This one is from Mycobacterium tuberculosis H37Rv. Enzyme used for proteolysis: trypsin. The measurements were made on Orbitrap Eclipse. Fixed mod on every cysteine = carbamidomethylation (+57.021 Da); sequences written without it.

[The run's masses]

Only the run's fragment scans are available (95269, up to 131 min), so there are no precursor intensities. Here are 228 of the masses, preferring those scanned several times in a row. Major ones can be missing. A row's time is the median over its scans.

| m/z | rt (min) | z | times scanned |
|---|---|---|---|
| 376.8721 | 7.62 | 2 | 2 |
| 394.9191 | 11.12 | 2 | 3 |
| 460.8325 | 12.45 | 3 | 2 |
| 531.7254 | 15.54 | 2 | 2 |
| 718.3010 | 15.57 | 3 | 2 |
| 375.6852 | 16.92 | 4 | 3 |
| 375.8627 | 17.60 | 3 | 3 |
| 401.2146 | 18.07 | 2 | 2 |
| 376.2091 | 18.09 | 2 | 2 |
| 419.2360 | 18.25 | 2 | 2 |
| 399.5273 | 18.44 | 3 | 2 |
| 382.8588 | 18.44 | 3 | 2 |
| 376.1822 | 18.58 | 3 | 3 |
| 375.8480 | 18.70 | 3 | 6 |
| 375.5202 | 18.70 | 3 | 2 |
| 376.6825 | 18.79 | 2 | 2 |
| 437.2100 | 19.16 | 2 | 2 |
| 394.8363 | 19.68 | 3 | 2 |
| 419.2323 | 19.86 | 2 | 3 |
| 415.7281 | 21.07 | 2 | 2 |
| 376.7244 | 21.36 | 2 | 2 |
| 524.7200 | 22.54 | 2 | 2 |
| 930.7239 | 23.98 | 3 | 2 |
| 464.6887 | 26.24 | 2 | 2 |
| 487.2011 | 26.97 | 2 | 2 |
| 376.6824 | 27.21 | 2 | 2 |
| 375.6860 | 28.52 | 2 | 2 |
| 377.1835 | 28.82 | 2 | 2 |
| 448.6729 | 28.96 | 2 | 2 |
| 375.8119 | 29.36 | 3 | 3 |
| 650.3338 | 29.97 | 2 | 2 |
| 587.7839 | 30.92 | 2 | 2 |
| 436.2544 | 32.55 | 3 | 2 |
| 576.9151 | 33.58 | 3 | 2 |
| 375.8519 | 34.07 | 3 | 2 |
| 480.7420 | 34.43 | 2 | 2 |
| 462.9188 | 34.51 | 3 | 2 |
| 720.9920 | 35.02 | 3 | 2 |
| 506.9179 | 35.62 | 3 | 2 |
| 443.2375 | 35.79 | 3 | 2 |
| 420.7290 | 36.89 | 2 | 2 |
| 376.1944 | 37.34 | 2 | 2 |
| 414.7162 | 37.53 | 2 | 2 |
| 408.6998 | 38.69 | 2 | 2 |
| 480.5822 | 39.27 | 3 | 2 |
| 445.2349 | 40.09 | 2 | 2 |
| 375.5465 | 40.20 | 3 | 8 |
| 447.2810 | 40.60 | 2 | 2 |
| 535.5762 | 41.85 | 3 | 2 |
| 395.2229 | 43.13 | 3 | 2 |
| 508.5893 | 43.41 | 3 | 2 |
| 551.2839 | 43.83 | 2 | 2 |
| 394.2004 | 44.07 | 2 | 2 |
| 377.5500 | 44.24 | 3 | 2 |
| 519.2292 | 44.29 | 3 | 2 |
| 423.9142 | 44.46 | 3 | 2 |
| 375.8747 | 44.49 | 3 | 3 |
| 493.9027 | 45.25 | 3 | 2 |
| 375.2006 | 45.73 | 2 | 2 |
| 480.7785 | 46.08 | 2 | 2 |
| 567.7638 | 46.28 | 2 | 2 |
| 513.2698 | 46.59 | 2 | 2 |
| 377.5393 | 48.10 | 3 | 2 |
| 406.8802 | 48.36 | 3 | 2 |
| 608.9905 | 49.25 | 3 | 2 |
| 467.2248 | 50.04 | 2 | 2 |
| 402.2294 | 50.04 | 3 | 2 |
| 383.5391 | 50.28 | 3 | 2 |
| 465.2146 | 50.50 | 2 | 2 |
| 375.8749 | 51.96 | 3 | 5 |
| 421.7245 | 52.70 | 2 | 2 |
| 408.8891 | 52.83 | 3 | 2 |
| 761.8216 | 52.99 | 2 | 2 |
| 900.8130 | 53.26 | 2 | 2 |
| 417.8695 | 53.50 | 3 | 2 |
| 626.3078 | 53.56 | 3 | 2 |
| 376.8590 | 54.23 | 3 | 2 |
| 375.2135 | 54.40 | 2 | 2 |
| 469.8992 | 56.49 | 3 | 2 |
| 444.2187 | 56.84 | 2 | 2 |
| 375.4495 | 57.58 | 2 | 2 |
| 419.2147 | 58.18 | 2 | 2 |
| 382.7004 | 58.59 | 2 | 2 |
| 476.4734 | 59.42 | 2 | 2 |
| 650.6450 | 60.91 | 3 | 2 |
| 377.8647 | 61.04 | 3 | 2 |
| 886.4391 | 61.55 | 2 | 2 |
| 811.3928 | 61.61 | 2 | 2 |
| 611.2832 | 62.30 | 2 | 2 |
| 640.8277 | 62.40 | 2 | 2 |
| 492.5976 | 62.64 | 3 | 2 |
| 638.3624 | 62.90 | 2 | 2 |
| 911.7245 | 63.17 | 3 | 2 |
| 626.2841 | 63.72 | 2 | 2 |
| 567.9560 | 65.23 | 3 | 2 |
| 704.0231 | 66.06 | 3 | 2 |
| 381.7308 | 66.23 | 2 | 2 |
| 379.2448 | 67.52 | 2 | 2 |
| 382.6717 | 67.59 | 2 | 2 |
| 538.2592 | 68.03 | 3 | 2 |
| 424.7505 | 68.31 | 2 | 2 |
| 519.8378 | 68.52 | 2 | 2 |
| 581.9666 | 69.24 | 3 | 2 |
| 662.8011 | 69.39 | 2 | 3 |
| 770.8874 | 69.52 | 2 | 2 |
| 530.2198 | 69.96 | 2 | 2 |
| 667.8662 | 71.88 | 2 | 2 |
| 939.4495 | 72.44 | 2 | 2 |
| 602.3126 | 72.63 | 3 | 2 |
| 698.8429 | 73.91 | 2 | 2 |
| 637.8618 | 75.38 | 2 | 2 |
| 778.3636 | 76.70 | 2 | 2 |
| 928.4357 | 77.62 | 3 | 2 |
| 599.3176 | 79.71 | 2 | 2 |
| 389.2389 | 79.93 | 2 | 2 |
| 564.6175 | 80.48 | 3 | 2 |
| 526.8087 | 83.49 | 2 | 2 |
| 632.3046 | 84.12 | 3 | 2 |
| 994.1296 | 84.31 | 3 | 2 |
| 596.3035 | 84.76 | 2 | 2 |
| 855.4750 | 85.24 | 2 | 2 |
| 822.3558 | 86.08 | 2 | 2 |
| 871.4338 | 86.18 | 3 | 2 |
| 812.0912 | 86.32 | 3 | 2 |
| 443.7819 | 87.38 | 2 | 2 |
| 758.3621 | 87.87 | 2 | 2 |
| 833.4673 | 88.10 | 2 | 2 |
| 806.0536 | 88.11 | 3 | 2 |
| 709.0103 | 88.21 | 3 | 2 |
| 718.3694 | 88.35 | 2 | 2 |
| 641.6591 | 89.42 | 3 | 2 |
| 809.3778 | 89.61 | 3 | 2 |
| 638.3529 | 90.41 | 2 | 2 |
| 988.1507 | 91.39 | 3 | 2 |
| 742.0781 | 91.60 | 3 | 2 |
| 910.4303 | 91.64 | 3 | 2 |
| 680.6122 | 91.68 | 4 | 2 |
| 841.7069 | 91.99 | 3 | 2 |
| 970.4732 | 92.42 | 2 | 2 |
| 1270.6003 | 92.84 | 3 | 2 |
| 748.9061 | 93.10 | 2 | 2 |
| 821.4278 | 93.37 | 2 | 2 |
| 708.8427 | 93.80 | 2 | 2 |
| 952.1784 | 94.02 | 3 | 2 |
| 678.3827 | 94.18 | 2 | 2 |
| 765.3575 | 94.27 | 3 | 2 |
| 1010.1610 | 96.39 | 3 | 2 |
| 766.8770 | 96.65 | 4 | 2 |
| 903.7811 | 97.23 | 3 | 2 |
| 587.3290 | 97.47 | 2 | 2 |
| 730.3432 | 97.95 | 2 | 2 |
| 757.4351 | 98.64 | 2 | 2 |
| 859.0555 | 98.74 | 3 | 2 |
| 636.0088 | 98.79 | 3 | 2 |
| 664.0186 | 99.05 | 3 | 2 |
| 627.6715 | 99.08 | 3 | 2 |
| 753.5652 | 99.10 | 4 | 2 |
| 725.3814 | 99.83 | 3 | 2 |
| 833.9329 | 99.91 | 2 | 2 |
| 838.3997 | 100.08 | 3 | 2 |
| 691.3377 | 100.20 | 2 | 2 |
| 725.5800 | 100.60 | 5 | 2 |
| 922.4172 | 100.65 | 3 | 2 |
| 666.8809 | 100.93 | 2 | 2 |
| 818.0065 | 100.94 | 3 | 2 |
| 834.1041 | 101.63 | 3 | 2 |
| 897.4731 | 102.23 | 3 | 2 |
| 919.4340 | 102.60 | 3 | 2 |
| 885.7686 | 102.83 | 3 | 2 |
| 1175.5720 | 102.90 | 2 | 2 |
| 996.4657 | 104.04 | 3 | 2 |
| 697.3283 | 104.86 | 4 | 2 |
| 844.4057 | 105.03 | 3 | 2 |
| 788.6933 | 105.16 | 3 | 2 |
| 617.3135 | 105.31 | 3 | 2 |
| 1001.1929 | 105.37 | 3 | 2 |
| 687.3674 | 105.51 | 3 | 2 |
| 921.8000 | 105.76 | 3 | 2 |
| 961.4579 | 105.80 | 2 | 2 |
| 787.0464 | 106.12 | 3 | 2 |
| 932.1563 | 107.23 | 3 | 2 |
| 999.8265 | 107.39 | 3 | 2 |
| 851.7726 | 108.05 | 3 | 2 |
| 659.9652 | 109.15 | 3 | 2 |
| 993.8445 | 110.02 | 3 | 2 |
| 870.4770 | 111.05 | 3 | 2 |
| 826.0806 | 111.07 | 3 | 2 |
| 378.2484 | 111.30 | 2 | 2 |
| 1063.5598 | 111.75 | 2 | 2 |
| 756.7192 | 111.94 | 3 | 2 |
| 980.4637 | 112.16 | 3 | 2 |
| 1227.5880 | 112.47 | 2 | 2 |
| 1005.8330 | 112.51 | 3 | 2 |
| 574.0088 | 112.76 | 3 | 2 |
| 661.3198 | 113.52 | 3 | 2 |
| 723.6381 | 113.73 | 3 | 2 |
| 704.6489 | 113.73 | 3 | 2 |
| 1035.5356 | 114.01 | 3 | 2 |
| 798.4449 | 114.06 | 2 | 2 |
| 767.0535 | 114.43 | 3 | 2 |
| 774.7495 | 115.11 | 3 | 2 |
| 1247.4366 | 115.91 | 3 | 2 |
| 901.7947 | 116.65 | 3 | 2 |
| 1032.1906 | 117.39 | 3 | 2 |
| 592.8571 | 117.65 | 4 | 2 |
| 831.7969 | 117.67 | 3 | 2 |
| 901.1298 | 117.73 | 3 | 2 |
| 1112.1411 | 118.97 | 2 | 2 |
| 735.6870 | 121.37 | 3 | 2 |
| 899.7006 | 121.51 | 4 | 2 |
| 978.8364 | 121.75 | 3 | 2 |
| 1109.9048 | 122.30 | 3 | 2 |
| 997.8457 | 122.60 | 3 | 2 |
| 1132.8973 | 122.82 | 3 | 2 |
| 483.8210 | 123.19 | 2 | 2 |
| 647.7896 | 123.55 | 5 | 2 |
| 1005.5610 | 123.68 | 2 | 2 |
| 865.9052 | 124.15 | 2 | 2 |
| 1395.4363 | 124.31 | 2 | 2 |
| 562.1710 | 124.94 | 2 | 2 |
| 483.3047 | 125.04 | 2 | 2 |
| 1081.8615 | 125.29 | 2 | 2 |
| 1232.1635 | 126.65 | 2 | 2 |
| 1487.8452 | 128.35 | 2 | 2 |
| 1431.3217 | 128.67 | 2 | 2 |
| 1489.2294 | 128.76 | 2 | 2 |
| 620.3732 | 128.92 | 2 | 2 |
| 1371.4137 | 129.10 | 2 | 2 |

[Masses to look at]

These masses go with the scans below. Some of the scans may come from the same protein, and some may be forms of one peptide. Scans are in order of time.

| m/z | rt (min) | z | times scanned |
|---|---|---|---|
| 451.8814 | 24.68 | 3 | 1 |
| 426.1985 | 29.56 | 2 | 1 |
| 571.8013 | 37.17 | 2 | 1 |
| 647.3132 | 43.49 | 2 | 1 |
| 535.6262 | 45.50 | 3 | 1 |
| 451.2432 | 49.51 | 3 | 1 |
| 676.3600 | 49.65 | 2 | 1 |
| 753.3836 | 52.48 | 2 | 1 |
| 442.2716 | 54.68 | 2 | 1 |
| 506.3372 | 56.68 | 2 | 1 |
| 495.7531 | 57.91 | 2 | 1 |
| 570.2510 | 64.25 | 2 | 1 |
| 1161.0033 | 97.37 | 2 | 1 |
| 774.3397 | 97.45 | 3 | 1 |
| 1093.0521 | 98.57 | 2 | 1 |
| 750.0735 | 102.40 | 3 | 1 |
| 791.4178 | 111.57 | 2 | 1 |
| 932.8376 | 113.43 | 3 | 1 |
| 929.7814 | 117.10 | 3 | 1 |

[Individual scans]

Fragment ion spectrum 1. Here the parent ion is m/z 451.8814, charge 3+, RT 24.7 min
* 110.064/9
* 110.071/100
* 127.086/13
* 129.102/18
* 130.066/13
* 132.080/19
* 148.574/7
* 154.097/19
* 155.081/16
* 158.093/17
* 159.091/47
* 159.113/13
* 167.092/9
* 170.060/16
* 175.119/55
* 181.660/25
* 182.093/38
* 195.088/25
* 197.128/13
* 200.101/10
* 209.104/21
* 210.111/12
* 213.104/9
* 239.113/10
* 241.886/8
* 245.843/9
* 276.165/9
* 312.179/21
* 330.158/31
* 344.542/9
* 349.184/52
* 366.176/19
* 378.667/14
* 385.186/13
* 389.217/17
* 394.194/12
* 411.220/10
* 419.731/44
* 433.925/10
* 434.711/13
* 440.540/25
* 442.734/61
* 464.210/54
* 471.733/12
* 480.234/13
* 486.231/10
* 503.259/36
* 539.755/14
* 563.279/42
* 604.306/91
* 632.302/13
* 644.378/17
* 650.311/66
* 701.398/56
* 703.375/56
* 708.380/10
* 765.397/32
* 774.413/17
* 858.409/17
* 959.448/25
Candidate: WAHTAHSVDSSR
Match confidence: 99%
Peaks accounted for:
  110.071 H immonium
  158.093 y1-NH3
  159.091 W immonium
  175.119 y1
  349.184 y3
  366.176 y10+++
  385.186 y7-H2O++
  394.194 y7++
  464.210 y4
  480.234 y9++
  539.755 y10-H2O++
  563.279 y5
  632.302 y6-H2O
  650.311 y6
  858.409 y8
  959.448 y9

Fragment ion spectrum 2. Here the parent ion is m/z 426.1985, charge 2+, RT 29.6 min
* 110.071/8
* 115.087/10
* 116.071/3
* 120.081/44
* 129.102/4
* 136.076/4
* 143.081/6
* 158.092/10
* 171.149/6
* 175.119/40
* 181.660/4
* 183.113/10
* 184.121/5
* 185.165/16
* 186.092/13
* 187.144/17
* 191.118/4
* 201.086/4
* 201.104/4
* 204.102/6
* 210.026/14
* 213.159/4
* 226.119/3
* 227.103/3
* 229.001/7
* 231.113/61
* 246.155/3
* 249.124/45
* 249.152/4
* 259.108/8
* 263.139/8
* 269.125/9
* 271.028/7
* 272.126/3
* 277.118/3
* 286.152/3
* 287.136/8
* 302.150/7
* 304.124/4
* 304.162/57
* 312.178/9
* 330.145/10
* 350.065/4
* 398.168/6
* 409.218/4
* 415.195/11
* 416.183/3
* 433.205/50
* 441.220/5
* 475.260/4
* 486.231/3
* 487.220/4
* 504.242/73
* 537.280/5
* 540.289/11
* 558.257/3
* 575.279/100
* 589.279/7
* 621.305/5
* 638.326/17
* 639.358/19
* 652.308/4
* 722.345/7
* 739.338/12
Candidate: EFAAEER
Match confidence: 99%
Peaks accounted for:
  115.087 internal AA-CO
  120.081 F immonium
  143.081 internal AA
  158.092 y1-NH3
  175.119 y1
  201.086 internal AE
  249.124 a2
  259.108 b2-H2O
  272.126 internal AAE
  277.118 b2
  286.152 y2-H2O
  287.136 y2-NH3
  304.162 y2
  330.145 b3-H2O
  415.195 y3-H2O
  416.183 y3-NH3
  433.205 y3
  486.231 y4-H2O
  487.220 y4-NH3
  504.242 y4
  558.257 y5-NH3
  575.279 y5
  722.345 y6

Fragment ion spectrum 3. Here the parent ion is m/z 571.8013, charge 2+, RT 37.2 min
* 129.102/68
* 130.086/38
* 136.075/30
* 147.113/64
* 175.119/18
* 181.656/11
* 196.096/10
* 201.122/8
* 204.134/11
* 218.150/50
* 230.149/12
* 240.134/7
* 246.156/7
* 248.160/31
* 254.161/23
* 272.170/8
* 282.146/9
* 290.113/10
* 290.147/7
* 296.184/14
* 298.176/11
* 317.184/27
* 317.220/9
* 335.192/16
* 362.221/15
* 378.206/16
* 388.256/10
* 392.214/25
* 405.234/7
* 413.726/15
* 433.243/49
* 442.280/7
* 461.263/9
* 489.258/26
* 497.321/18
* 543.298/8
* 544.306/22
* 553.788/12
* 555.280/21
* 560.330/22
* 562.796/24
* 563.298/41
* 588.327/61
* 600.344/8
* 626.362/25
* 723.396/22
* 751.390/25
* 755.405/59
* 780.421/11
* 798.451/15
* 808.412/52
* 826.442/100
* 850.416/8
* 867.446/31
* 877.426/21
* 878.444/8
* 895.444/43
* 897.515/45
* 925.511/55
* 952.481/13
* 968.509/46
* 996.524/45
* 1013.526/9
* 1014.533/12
Candidate: RANFVYGSTK
Match confidence: 99%
Peaks accounted for:
  129.102 y1-H2O
  130.086 y1-NH3
  136.075 Y immonium
  147.113 y1
  230.149 y2-H2O
  248.160 y2
  317.184 y3-H2O
  335.192 y3
  392.214 y4
  461.263 a4
  489.258 b4
  555.280 y5
  560.330 a5
  562.796 p-H2O++
  588.327 b5
  723.396 a6
  751.390 b6
  780.421 a7
  808.412 b7
  867.446 a8
  877.426 b8-H2O
  895.444 b8
Probable second peptide in the scan: RAVAVEEAVAK, 2+, precursor 571.83. Ions: y2 218.150, y3 317.220, y4 388.256, b5 497.321, b6 626.362, b7 755.405, b8 826.442, b9 925.511

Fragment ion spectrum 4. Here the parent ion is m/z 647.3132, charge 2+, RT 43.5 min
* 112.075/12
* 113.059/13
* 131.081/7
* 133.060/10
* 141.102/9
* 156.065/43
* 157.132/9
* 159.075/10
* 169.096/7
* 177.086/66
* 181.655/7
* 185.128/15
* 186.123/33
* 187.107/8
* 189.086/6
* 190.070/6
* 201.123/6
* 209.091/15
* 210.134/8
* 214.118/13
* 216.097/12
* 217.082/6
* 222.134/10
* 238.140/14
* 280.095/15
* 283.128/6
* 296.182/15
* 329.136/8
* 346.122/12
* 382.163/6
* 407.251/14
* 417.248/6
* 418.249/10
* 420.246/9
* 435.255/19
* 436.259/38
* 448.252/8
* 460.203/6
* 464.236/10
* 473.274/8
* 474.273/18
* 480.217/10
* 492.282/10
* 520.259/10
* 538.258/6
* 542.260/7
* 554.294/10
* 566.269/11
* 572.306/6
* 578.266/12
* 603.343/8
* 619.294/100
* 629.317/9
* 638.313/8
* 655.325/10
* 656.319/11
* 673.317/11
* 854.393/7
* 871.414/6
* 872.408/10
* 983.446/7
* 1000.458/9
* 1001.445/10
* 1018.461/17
Candidate: IAANTTTSEEVSA
Match confidence: 85%
Peaks accounted for:
  157.132 a2
  159.075 y2-H2O
  177.086 y2
  185.128 b2
  346.122 internal SEE
  554.294 b6-H2O
  572.306 b6
  638.313 p-H2O++
  656.319 b7-NH3
  871.414 b9-H2O
  872.408 b9-NH3
  1000.458 b10-H2O
  1001.445 b10-NH3
  1018.461 b10

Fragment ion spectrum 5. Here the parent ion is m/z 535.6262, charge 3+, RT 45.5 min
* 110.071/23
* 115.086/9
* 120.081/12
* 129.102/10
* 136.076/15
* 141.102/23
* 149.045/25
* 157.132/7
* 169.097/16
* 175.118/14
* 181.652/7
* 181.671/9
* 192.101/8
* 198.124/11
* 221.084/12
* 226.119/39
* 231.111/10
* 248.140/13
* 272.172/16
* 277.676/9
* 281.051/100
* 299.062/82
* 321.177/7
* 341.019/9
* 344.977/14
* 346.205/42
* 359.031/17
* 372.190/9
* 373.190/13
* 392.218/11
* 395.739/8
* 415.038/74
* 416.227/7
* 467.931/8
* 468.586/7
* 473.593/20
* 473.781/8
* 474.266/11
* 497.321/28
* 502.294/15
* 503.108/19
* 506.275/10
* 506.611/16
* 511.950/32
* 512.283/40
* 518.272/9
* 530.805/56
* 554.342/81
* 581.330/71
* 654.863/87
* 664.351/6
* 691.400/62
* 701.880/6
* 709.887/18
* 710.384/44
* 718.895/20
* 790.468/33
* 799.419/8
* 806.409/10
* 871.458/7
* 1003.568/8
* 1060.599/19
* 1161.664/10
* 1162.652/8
Candidate: APQFTGGGVVHGPKPR
Match confidence: 99%
Peaks accounted for:
  110.071 H immonium
  120.081 F immonium
  141.102 a2
  169.097 b2
  175.118 y1
  198.124 internal PQ-CO
  226.119 internal PQ
  272.172 y2
  277.676 y5++
  346.205 y6++
  373.190 internal PQF
  395.739 y7++
  473.781 y9++
  497.321 y4
  502.294 y10++
  511.950 y15+++
  512.283 y15+++ M+1
  530.805 y11++
  554.342 y5
  581.330 y12++
  654.863 y13++
  691.400 y6
  709.887 y14-H2O++
  710.384 y14-NH3++
  718.895 y14++
  790.468 y7
  1003.568 y10
  1060.599 y11
  1161.664 y12

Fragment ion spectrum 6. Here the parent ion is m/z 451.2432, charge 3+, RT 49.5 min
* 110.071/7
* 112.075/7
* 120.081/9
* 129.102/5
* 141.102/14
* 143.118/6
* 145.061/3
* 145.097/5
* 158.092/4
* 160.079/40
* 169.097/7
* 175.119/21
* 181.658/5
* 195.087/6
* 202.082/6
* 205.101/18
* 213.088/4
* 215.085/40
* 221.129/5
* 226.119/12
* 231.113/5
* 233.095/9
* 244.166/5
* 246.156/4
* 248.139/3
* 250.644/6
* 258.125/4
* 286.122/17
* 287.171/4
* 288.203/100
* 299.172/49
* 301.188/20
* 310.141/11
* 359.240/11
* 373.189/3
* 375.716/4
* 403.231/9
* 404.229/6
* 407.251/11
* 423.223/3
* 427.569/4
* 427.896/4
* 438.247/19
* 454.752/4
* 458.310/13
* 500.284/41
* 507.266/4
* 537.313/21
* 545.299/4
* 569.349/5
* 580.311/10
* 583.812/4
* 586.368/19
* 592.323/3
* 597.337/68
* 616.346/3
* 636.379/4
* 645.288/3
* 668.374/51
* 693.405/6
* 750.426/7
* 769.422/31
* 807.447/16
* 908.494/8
Compared with scan 5, this peptide measures about 253.15 Da lighter. The peaks in common include scan 5's b2. Shifted by that mass: scan 5's y4 to 244.166 (y2 here), y5 to 301.188 (y3 here), y6 to 438.247 (y4 here), y7 to 537.313 (y5 here), y10 to 750.426 (y8 here).
Candidate: APQFTGGGVVHGPK
Match confidence: 99%
Peaks accounted for:
  110.071 H immonium
  120.081 F immonium
  129.102 y1-H2O
  141.102 a2
  169.097 b2
  244.166 y2
  301.188 y3
  375.716 y8++
  404.229 y9++
  438.247 y4
  454.752 y10++
  537.313 y5
  636.379 y6
  693.405 y7
  750.426 y8
  807.447 y9
  908.494 y10

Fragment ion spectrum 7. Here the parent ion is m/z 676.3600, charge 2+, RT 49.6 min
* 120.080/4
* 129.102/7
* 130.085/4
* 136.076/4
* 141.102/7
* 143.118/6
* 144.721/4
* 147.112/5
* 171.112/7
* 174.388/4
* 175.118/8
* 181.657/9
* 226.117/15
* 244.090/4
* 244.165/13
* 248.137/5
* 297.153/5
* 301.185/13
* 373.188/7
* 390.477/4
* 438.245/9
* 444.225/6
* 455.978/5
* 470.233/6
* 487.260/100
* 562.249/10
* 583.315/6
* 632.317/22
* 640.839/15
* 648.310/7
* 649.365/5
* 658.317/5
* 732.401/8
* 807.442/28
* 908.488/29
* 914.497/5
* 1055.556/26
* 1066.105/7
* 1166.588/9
Same neutral mass as scan 6, at another charge and at about the same time. The peaks in common include that scan's y2, y3, y4, y9 and y10.
Candidate: APQFTGGGVVHGPK
Match confidence: 99%
Peaks accounted for:
  120.080 F immonium
  129.102 y1-H2O
  130.085 y1-NH3
  141.102 a2
  147.112 y1
  226.117 internal PQ
  244.165 y2
  297.153 b3
  301.185 y3
  373.188 internal PQF
  438.245 y4
  444.225 b4
  583.315 y12-H2O++
  632.317 y13-NH3++
  640.839 y13++
  807.442 y9
  908.488 y10
  1055.556 y11
  1166.588 y12-NH3

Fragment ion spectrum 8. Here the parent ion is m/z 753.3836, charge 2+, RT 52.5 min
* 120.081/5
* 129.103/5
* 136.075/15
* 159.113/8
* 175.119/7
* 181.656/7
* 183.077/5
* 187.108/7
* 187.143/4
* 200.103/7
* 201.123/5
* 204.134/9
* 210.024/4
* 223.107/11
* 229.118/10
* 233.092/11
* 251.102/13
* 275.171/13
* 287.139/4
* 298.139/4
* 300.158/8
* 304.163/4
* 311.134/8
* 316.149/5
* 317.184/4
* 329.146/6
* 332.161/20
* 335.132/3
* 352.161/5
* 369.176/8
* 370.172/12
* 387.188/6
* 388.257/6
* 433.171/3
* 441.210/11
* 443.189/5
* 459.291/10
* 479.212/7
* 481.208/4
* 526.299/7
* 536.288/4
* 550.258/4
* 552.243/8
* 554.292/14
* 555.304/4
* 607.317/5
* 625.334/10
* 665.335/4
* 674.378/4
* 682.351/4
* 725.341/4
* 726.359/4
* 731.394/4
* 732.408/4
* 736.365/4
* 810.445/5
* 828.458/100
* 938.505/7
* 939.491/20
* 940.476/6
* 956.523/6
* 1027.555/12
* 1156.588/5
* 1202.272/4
Candidate: YSVEAQPGSQALAGK
Match confidence: 99%
Peaks accounted for:
  129.103 y1-H2O
  136.075 Y immonium
  187.108 y2-NH3
  200.103 internal AQ
  201.123 internal VE-CO
  204.134 y2
  223.107 a2
  229.118 internal VE
  233.092 b2-H2O
  251.102 b2
  275.171 y3
  298.139 internal SVE-H2O
  300.158 internal VEA
  311.134 internal EAQ-H2O
  316.149 internal SVE
  329.146 internal EAQ
  332.161 b3-H2O
  370.172 internal QPGS
  387.188 internal SVEA
  388.257 y4
  441.210 internal PGSQA
  459.291 y5
  479.212 b4
  550.258 b5
  554.292 internal PGSQAL
  674.378 y7
  731.394 y8
  810.445 y9-H2O
  828.458 y9
  938.505 y10-H2O
  939.491 y10-NH3
  956.523 y10
  1027.555 y11
  1156.588 y12

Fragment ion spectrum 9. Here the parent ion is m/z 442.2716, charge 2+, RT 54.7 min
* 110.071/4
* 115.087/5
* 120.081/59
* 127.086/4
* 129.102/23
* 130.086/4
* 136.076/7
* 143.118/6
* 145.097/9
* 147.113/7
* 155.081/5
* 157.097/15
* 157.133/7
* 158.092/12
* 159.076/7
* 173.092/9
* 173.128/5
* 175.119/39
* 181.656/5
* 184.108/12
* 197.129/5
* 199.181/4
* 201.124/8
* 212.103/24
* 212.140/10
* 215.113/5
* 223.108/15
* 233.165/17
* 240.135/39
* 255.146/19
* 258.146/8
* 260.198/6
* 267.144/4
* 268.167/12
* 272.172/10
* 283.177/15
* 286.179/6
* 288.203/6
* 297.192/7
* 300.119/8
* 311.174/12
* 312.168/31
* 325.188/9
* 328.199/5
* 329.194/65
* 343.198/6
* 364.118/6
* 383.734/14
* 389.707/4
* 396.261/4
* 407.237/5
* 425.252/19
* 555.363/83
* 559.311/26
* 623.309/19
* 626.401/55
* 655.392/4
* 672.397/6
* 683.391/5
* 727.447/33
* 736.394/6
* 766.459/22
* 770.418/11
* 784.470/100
Candidate: VGTALLGPR
Match confidence: 99%
Peaks accounted for:
  127.086 internal GP-CO
  129.102 a2
  145.097 internal TA-CO
  155.081 internal GP
  157.097 b2
  158.092 y1-NH3
  159.076 internal GT
  173.092 internal TA
  175.119 y1
  240.135 b3-H2O
  255.146 y2-NH3
  258.146 b3
  268.167 internal LGP
  272.172 y2
  286.179 internal TAL
  311.174 b4-H2O
  312.168 y3-NH3
  329.194 y3
  343.198 internal GTAL
  383.734 y8-H2O++
  425.252 y4-NH3
  555.363 y5
  626.401 y6
  727.447 y7
  766.459 y8-H2O
  784.470 y8

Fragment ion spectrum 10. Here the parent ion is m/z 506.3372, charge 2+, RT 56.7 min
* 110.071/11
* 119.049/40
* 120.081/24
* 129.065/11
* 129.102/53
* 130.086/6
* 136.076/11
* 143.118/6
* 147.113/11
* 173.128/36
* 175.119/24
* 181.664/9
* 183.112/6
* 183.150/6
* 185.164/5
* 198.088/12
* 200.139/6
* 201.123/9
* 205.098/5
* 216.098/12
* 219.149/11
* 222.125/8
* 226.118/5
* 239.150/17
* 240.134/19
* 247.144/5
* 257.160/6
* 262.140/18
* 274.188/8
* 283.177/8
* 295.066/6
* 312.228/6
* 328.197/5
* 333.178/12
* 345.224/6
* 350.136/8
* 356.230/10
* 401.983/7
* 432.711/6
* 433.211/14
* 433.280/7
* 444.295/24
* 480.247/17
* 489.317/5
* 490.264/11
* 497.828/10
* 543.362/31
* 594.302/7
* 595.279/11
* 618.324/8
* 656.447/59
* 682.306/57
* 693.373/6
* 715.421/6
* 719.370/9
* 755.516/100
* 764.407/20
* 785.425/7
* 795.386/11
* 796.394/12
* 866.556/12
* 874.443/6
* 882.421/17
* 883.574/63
Candidate: KQVLVVIGR
Match confidence: 99%
Peaks accounted for:
  175.119 y1
  239.150 b2-H2O
  240.134 b2-NH3
  257.160 b2
  312.228 internal VLV
  328.197 y3-NH3
  345.224 y3
  356.230 b3
  444.295 y4
  497.828 p-NH3++
  543.362 y5
  656.447 y6
  755.516 y7
  866.556 y8-NH3
  883.574 y8
Probable second peptide in the scan: GASLSDFADK, 2+, precursor 505.74. Ions: b2 129.065, y1 147.113, b3 216.098, y2 262.140, y3 333.178, y4 480.247, y6 682.306, y7 795.386, y8 882.421

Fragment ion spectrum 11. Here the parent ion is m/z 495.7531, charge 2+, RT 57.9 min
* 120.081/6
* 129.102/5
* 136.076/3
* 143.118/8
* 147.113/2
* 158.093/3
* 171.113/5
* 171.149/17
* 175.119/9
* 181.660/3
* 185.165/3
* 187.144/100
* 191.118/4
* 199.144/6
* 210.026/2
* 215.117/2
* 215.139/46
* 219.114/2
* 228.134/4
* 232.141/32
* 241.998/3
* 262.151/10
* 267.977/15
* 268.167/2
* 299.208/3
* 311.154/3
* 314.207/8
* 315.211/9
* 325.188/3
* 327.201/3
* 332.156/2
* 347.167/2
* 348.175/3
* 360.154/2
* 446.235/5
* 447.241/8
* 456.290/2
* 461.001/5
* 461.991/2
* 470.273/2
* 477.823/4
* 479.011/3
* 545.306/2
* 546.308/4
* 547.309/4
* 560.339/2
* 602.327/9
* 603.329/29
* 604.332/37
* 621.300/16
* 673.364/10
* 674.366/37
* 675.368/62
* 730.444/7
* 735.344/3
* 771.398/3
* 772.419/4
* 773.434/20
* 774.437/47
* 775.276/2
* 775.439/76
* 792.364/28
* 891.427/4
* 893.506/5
Candidate: VVGAMSPSDK
Match confidence: 30%
Peaks accounted for:
  129.102 y1-H2O
  147.113 y1
  171.149 a2
  199.144 b2
  299.208 a4
  327.201 b4
  735.344 y7
  792.364 y8
  891.427 y9

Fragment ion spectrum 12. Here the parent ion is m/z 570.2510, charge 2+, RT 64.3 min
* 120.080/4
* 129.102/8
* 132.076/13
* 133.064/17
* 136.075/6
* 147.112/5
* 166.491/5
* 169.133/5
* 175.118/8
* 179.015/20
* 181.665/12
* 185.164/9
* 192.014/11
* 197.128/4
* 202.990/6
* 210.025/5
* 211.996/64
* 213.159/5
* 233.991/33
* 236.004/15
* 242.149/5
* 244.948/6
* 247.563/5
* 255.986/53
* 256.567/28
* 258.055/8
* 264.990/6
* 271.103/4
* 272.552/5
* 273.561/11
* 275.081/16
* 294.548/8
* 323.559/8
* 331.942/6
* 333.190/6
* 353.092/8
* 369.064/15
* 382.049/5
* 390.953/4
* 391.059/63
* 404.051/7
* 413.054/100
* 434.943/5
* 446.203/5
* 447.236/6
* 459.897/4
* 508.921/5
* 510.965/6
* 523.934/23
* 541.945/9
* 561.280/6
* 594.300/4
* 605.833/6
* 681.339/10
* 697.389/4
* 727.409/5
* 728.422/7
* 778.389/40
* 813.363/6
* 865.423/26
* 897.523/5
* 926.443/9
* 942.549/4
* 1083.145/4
Candidate: NCSPSFNWK
Match confidence: 99%
Peaks accounted for:
  120.080 F immonium
  129.102 y1-H2O
  147.112 y1
  258.055 b2-NH3
  275.081 b2
  333.190 y2
  447.236 y3
  594.300 y4
  681.339 y5
  778.389 y6
  865.423 y7

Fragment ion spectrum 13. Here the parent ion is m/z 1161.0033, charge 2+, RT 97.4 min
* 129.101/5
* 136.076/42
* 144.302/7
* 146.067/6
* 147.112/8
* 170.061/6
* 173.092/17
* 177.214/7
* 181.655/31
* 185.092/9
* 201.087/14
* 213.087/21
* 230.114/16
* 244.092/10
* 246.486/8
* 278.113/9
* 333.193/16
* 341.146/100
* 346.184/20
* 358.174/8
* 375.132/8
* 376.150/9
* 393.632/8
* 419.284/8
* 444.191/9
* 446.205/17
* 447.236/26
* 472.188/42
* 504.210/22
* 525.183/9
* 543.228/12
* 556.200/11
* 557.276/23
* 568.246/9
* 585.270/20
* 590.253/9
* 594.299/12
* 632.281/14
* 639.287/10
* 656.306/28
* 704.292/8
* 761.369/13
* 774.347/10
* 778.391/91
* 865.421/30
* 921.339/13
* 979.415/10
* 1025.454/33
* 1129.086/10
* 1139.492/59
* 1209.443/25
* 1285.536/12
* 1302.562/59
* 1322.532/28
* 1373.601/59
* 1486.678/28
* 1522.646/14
Relative to scan 12, this peptide measures about 1181.50 Da heavier. The peaks in common include scan 12's y1, y2, y3, y4, y6 and y7.
Candidate: AEYPDQMLAYNCSPSFNWK
Match confidence: 99%
Peaks accounted for:
  129.101 y1-H2O
  136.076 Y immonium
  147.112 y1
  173.092 a2
  185.092 internal SP
  201.087 b2
  213.087 internal PD
  244.092 internal DQ
  278.113 internal YN
  333.193 y2
  341.146 internal PDQ
  375.132 internal DQM
  376.150 internal YPD
  446.205 internal PSFN
  447.236 y3
  472.188 internal PDQM
  504.210 internal YPDQ
  585.270 internal PDQML
  594.299 y4
  632.281 internal PSFNW
  656.306 internal PDQMLA
  704.292 b6
  761.369 y6-NH3
  778.391 y6
  865.421 y7
  1025.454 y8
  1139.492 y9
  1285.536 y10-NH3
  1302.562 y10
  1373.601 y11
  1486.678 y12

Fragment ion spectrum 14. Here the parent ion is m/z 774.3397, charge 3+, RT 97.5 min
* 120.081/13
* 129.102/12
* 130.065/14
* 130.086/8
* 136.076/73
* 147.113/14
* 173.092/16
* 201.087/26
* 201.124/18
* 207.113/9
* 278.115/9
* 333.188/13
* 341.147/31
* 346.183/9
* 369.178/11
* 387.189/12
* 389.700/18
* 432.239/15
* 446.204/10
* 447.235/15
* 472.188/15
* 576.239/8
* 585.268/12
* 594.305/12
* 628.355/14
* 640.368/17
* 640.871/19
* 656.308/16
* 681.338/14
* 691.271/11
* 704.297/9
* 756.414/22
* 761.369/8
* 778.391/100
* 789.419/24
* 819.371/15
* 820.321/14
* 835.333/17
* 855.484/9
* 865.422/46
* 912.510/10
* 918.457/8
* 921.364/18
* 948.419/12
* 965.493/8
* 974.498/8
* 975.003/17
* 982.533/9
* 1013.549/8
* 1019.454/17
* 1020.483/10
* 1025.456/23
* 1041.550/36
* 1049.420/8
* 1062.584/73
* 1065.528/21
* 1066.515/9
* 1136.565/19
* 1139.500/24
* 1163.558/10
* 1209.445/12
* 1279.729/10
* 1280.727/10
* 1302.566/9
The same neutral mass as scan 13, at another charge and at about the same time. Shared peaks include that scan's y2, y3, y4, y6, y7, y8, y9 and y10.
Candidate: AEYPDQMLAYNCSPSFNWK
Match confidence: 99%
Peaks accounted for:
  120.081 F immonium
  129.102 y1-H2O
  130.086 y1-NH3
  136.076 Y immonium
  147.113 y1
  173.092 a2
  201.087 b2
  278.115 internal YN
  333.188 y2
  341.147 internal PDQ
  389.700 y6++
  446.204 internal PSFN
  447.235 y3
  472.188 internal PDQM
  576.239 b5
  585.268 internal PDQML
  594.305 y4
  656.308 internal PDQMLA
  681.338 y5
  704.297 b6
  761.369 y6-NH3
  778.391 y6
  835.333 b7
  865.422 y7
  948.419 b8
  1019.454 b9
  1025.456 y8
  1139.500 y9
  1302.566 y10
Probable second peptide in the scan: LGIQAFEPM[Oxidation]LVEGK, 2+, precursor 774.41. Ions: y7 789.419, y8 918.457, y9 1065.528, y10 1136.565

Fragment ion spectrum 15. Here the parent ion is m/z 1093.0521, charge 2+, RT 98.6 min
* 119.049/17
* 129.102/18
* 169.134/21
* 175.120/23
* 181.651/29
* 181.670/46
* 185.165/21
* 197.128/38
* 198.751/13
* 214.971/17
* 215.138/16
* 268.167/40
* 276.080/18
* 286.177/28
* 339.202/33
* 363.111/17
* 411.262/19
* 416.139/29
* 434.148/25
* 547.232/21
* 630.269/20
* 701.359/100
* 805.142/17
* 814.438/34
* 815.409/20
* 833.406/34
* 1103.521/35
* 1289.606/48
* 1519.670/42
Candidate: LATAPVITEWCELPTGSSPR
Match confidence: 90%
Peaks accounted for:
  169.134 internal PV-CO
  175.120 y1
  197.128 internal PV
  215.138 internal IT
  268.167 b3-H2O
  286.177 b3
  339.202 b4-H2O
  411.262 internal PVIT
  701.359 y7
  814.438 y8
  1103.521 y10
  1289.606 y11
  1519.670 y13

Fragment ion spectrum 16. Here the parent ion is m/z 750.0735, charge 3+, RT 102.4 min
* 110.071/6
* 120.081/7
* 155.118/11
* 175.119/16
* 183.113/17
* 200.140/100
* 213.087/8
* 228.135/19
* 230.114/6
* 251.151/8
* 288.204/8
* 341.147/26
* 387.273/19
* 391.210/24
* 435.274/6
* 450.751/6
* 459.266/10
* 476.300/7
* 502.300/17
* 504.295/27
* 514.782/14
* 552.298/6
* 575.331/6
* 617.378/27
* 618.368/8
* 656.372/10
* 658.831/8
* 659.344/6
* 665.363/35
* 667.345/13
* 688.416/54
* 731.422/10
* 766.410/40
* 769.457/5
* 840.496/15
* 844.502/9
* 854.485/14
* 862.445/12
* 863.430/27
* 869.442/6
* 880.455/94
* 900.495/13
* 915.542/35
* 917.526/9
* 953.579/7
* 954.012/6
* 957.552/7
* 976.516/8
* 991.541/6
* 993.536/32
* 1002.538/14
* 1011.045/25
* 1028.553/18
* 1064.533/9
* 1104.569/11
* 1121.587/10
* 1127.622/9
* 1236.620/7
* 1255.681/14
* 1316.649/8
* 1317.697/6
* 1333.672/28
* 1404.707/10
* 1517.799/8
Candidate: NLPGVHILAPDQLNTYDVLR
Match confidence: 99%
Peaks accounted for:
  110.071 H immonium
  175.119 y1
  200.140 a2
  213.087 internal PD
  228.135 b2
  251.151 internal HI
  288.204 y2
  341.147 internal PDQ
  387.273 y3
  391.210 internal PGVH
  435.274 internal HILA
  502.300 y4
  504.295 internal PGVHI
  552.298 y9-H2O++
  617.378 internal PGVHIL
  658.831 y11-NH3++
  665.363 y5
  667.345 y11++
  731.422 b7
  766.410 y6
  844.502 b8
  862.445 y7-H2O
  863.430 y7-NH3
  880.455 y7
  915.542 b9
  954.012 y17-NH3++
  976.516 y8-NH3
  993.536 y8
  1002.538 y18-NH3++
  1011.045 y18++
  1028.553 b19-H2O++
  1104.569 y9-NH3
  1121.587 y9
  1127.622 b11
  1236.620 y10
  1255.681 b12
  1316.649 y11-NH3
  1333.672 y11
  1404.707 y12
  1517.799 y13
Probable second peptide in the scan: AVVDYLAIAEPLAR, 2+, precursor 750.93. Ions: y6 656.372, y7 769.457, y8 840.496, y9 953.579

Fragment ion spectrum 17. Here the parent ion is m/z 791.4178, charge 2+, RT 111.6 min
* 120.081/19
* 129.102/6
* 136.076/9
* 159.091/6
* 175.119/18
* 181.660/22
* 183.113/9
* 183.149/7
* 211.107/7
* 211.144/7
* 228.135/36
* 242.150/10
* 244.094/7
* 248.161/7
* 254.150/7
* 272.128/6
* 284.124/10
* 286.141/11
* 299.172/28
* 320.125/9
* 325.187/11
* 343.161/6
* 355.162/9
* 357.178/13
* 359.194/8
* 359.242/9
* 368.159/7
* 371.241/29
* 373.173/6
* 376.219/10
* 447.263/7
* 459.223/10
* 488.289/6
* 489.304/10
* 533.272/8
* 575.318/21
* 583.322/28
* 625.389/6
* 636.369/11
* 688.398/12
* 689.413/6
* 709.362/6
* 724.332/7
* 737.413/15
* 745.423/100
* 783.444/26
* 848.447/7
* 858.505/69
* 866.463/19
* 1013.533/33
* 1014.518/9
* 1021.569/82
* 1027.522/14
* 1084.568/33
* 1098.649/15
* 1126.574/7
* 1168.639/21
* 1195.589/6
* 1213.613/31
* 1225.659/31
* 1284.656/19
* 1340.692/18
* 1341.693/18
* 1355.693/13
Candidate: AGLDGFYLGLSEALR
Match confidence: 99%
Peaks accounted for:
  120.081 F immonium
  136.076 Y immonium
  175.119 y1
  242.150 b3
  286.141 internal GLD
  320.125 internal DGF
  343.161 internal GLDG
  357.178 b4
  359.242 y3
  368.159 internal GFY
  447.263 internal YLGL
  488.289 y4
  575.318 y5
  688.398 y6
  724.332 b7
  745.423 y7
  858.505 y8
  1021.569 y9
  1168.639 y10
  1225.659 y11
  1340.692 y12
  1341.693 y12 M+1
Probable second peptide in the scan: LNAAEAFETFLQTK, 2+, precursor 791.91. Ions: b2 228.135, y2 248.161, b3 299.172, y3 376.219, y4 489.304, y5 636.369, y7 866.463, y8 1013.533, y9 1084.568, y10 1213.613, y11 1284.656, y12 1355.693

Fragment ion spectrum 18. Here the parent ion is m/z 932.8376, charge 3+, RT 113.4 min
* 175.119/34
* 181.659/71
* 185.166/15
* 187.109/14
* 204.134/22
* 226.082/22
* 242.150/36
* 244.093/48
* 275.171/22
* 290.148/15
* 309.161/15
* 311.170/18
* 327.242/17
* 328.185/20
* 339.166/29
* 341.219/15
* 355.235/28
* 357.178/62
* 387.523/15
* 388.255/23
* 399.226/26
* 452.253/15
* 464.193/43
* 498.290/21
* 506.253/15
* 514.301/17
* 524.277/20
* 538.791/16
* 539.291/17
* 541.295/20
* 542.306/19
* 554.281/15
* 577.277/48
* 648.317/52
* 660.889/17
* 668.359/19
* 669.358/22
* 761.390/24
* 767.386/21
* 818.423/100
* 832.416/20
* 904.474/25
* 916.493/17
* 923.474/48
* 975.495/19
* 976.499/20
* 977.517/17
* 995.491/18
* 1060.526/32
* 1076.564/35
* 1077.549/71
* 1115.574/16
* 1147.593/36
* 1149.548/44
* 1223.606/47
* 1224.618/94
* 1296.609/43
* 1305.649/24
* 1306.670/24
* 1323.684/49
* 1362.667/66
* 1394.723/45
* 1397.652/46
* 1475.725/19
Candidate: VLDAVGNPQTVLLLGGTSEIGLAICER isolated at M+1
Match confidence: 99%
Peaks accounted for:
  175.119 y1
  185.166 a2
  242.150 internal GLA
  328.185 b3
  341.219 internal LLGG
  355.235 internal IGLA
  399.226 b4
  464.193 y3
  498.290 b5
  577.277 y4
  648.317 y5
  669.358 b7
  761.390 y6
  818.423 y7
  977.517 b10-H2O
  1060.526 y9
  1076.564 b11-H2O
  1077.549 b11-NH3
  1147.593 y10
  1305.649 y12
  1362.667 y13
  1475.725 y14

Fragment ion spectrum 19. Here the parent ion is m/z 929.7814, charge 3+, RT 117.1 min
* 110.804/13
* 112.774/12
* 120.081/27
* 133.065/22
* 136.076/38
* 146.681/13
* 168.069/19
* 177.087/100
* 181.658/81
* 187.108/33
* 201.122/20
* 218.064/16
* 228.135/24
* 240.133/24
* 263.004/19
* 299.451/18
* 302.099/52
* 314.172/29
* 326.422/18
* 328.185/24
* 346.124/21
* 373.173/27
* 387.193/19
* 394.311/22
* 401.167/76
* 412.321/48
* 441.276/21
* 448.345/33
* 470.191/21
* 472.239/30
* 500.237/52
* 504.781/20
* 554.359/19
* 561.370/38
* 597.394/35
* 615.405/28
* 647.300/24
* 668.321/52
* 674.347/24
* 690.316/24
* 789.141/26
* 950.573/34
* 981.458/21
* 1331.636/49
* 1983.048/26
Candidate: ADDVVFSVEALNAYIAANTTTSEEVSA
Match confidence: 60%
Peaks accounted for:
  120.081 F immonium
  136.076 Y immonium
  177.087 y2
  302.099 b3
  314.172 internal DVV
  346.124 internal SEE
  373.173 a4
  387.193 y4-H2O
  401.167 b4
  472.239 a5
  500.237 b5
  647.300 b6
  1331.636 b13

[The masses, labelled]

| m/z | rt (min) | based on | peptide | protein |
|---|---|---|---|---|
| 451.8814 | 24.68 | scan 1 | WAHTAHSVDSSR | Rv2148c |
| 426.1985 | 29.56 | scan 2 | EFAAEER | icl |
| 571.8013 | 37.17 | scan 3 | RANFVYGSTK | dprE2 |
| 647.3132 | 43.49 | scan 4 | IAANTTTSEEVSA | rplD |
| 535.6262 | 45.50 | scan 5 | APQFTGGGVVHGPKPR | rplD |
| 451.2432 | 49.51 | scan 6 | APQFTGGGVVHGPK | rplD |
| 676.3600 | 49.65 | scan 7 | APQFTGGGVVHGPK | rplD |
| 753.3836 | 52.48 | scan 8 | YSVEAQPGSQALAGK | Secreted protein (O05592) |
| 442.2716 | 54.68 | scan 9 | VGTALLGPR | Rv2148c |
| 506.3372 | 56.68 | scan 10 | KQVLVVIGR | rplD |
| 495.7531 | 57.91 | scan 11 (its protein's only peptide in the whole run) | VVGAMSPSDK (only a guess) | Uncharacterized protein (A0A655AL78), if the peptide is right (rests on one peptide) |
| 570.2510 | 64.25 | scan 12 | NCSPSFNWK | icl |
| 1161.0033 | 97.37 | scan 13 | AEYPDQMLAYNCSPSFNWK | icl |
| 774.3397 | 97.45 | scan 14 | AEYPDQMLAYNCSPSFNWK | icl |
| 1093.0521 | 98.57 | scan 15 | LATAPVITEWCELPTGSSPR | Secreted protein (O05592) |
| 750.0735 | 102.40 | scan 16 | NLPGVHILAPDQLNTYDVLR | rplD |
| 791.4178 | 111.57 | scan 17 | AGLDGFYLGLSEALR | dprE2 |
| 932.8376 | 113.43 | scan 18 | VLDAVGNPQTVLLLGGTSEIGLAICER isolated at M+1 | dprE2 |
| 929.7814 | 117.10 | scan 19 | ADDVVFSVEALNAYIAANTTTSEEVSA (uncertain) | rplD, if the peptide is right |

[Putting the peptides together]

- Scans 1 and 9: 2 peptides of Pyridoxal phosphate homeostasis protein (Rv2148c, P9WFQ7). These scans cover residues 114-125 and 245-253 of its 258 residues.
- Scans 2, 12, 13 and 14: 3 peptides of Isocitrate lyase (icl, P9WKK7). These scans cover residues 303-321 and 380-386 of its 428 residues.
- Scans 3, 17 and 18: 3 peptides of Decaprenylphosphoryl-2-keto-beta-D-erythro-pentose reductase (dprE2, P9WGS9). These scans cover residues 2-28 and 155-179 of its 254 residues.
- Scans 4, 5, 6, 7, 10 and 16: 5 peptides of Large ribosomal subunit protein uL4 (rplD, P9WH85). These scans cover residues 87-102, 158-166, 177-196 and 211-223 of its 223 residues. Scan 19 may belong here too.
- Scans 8 and 15: 2 peptides of Secreted protein (Rv1006, O05592). These scans cover residues 348-367 and 418-432 of its 567 residues.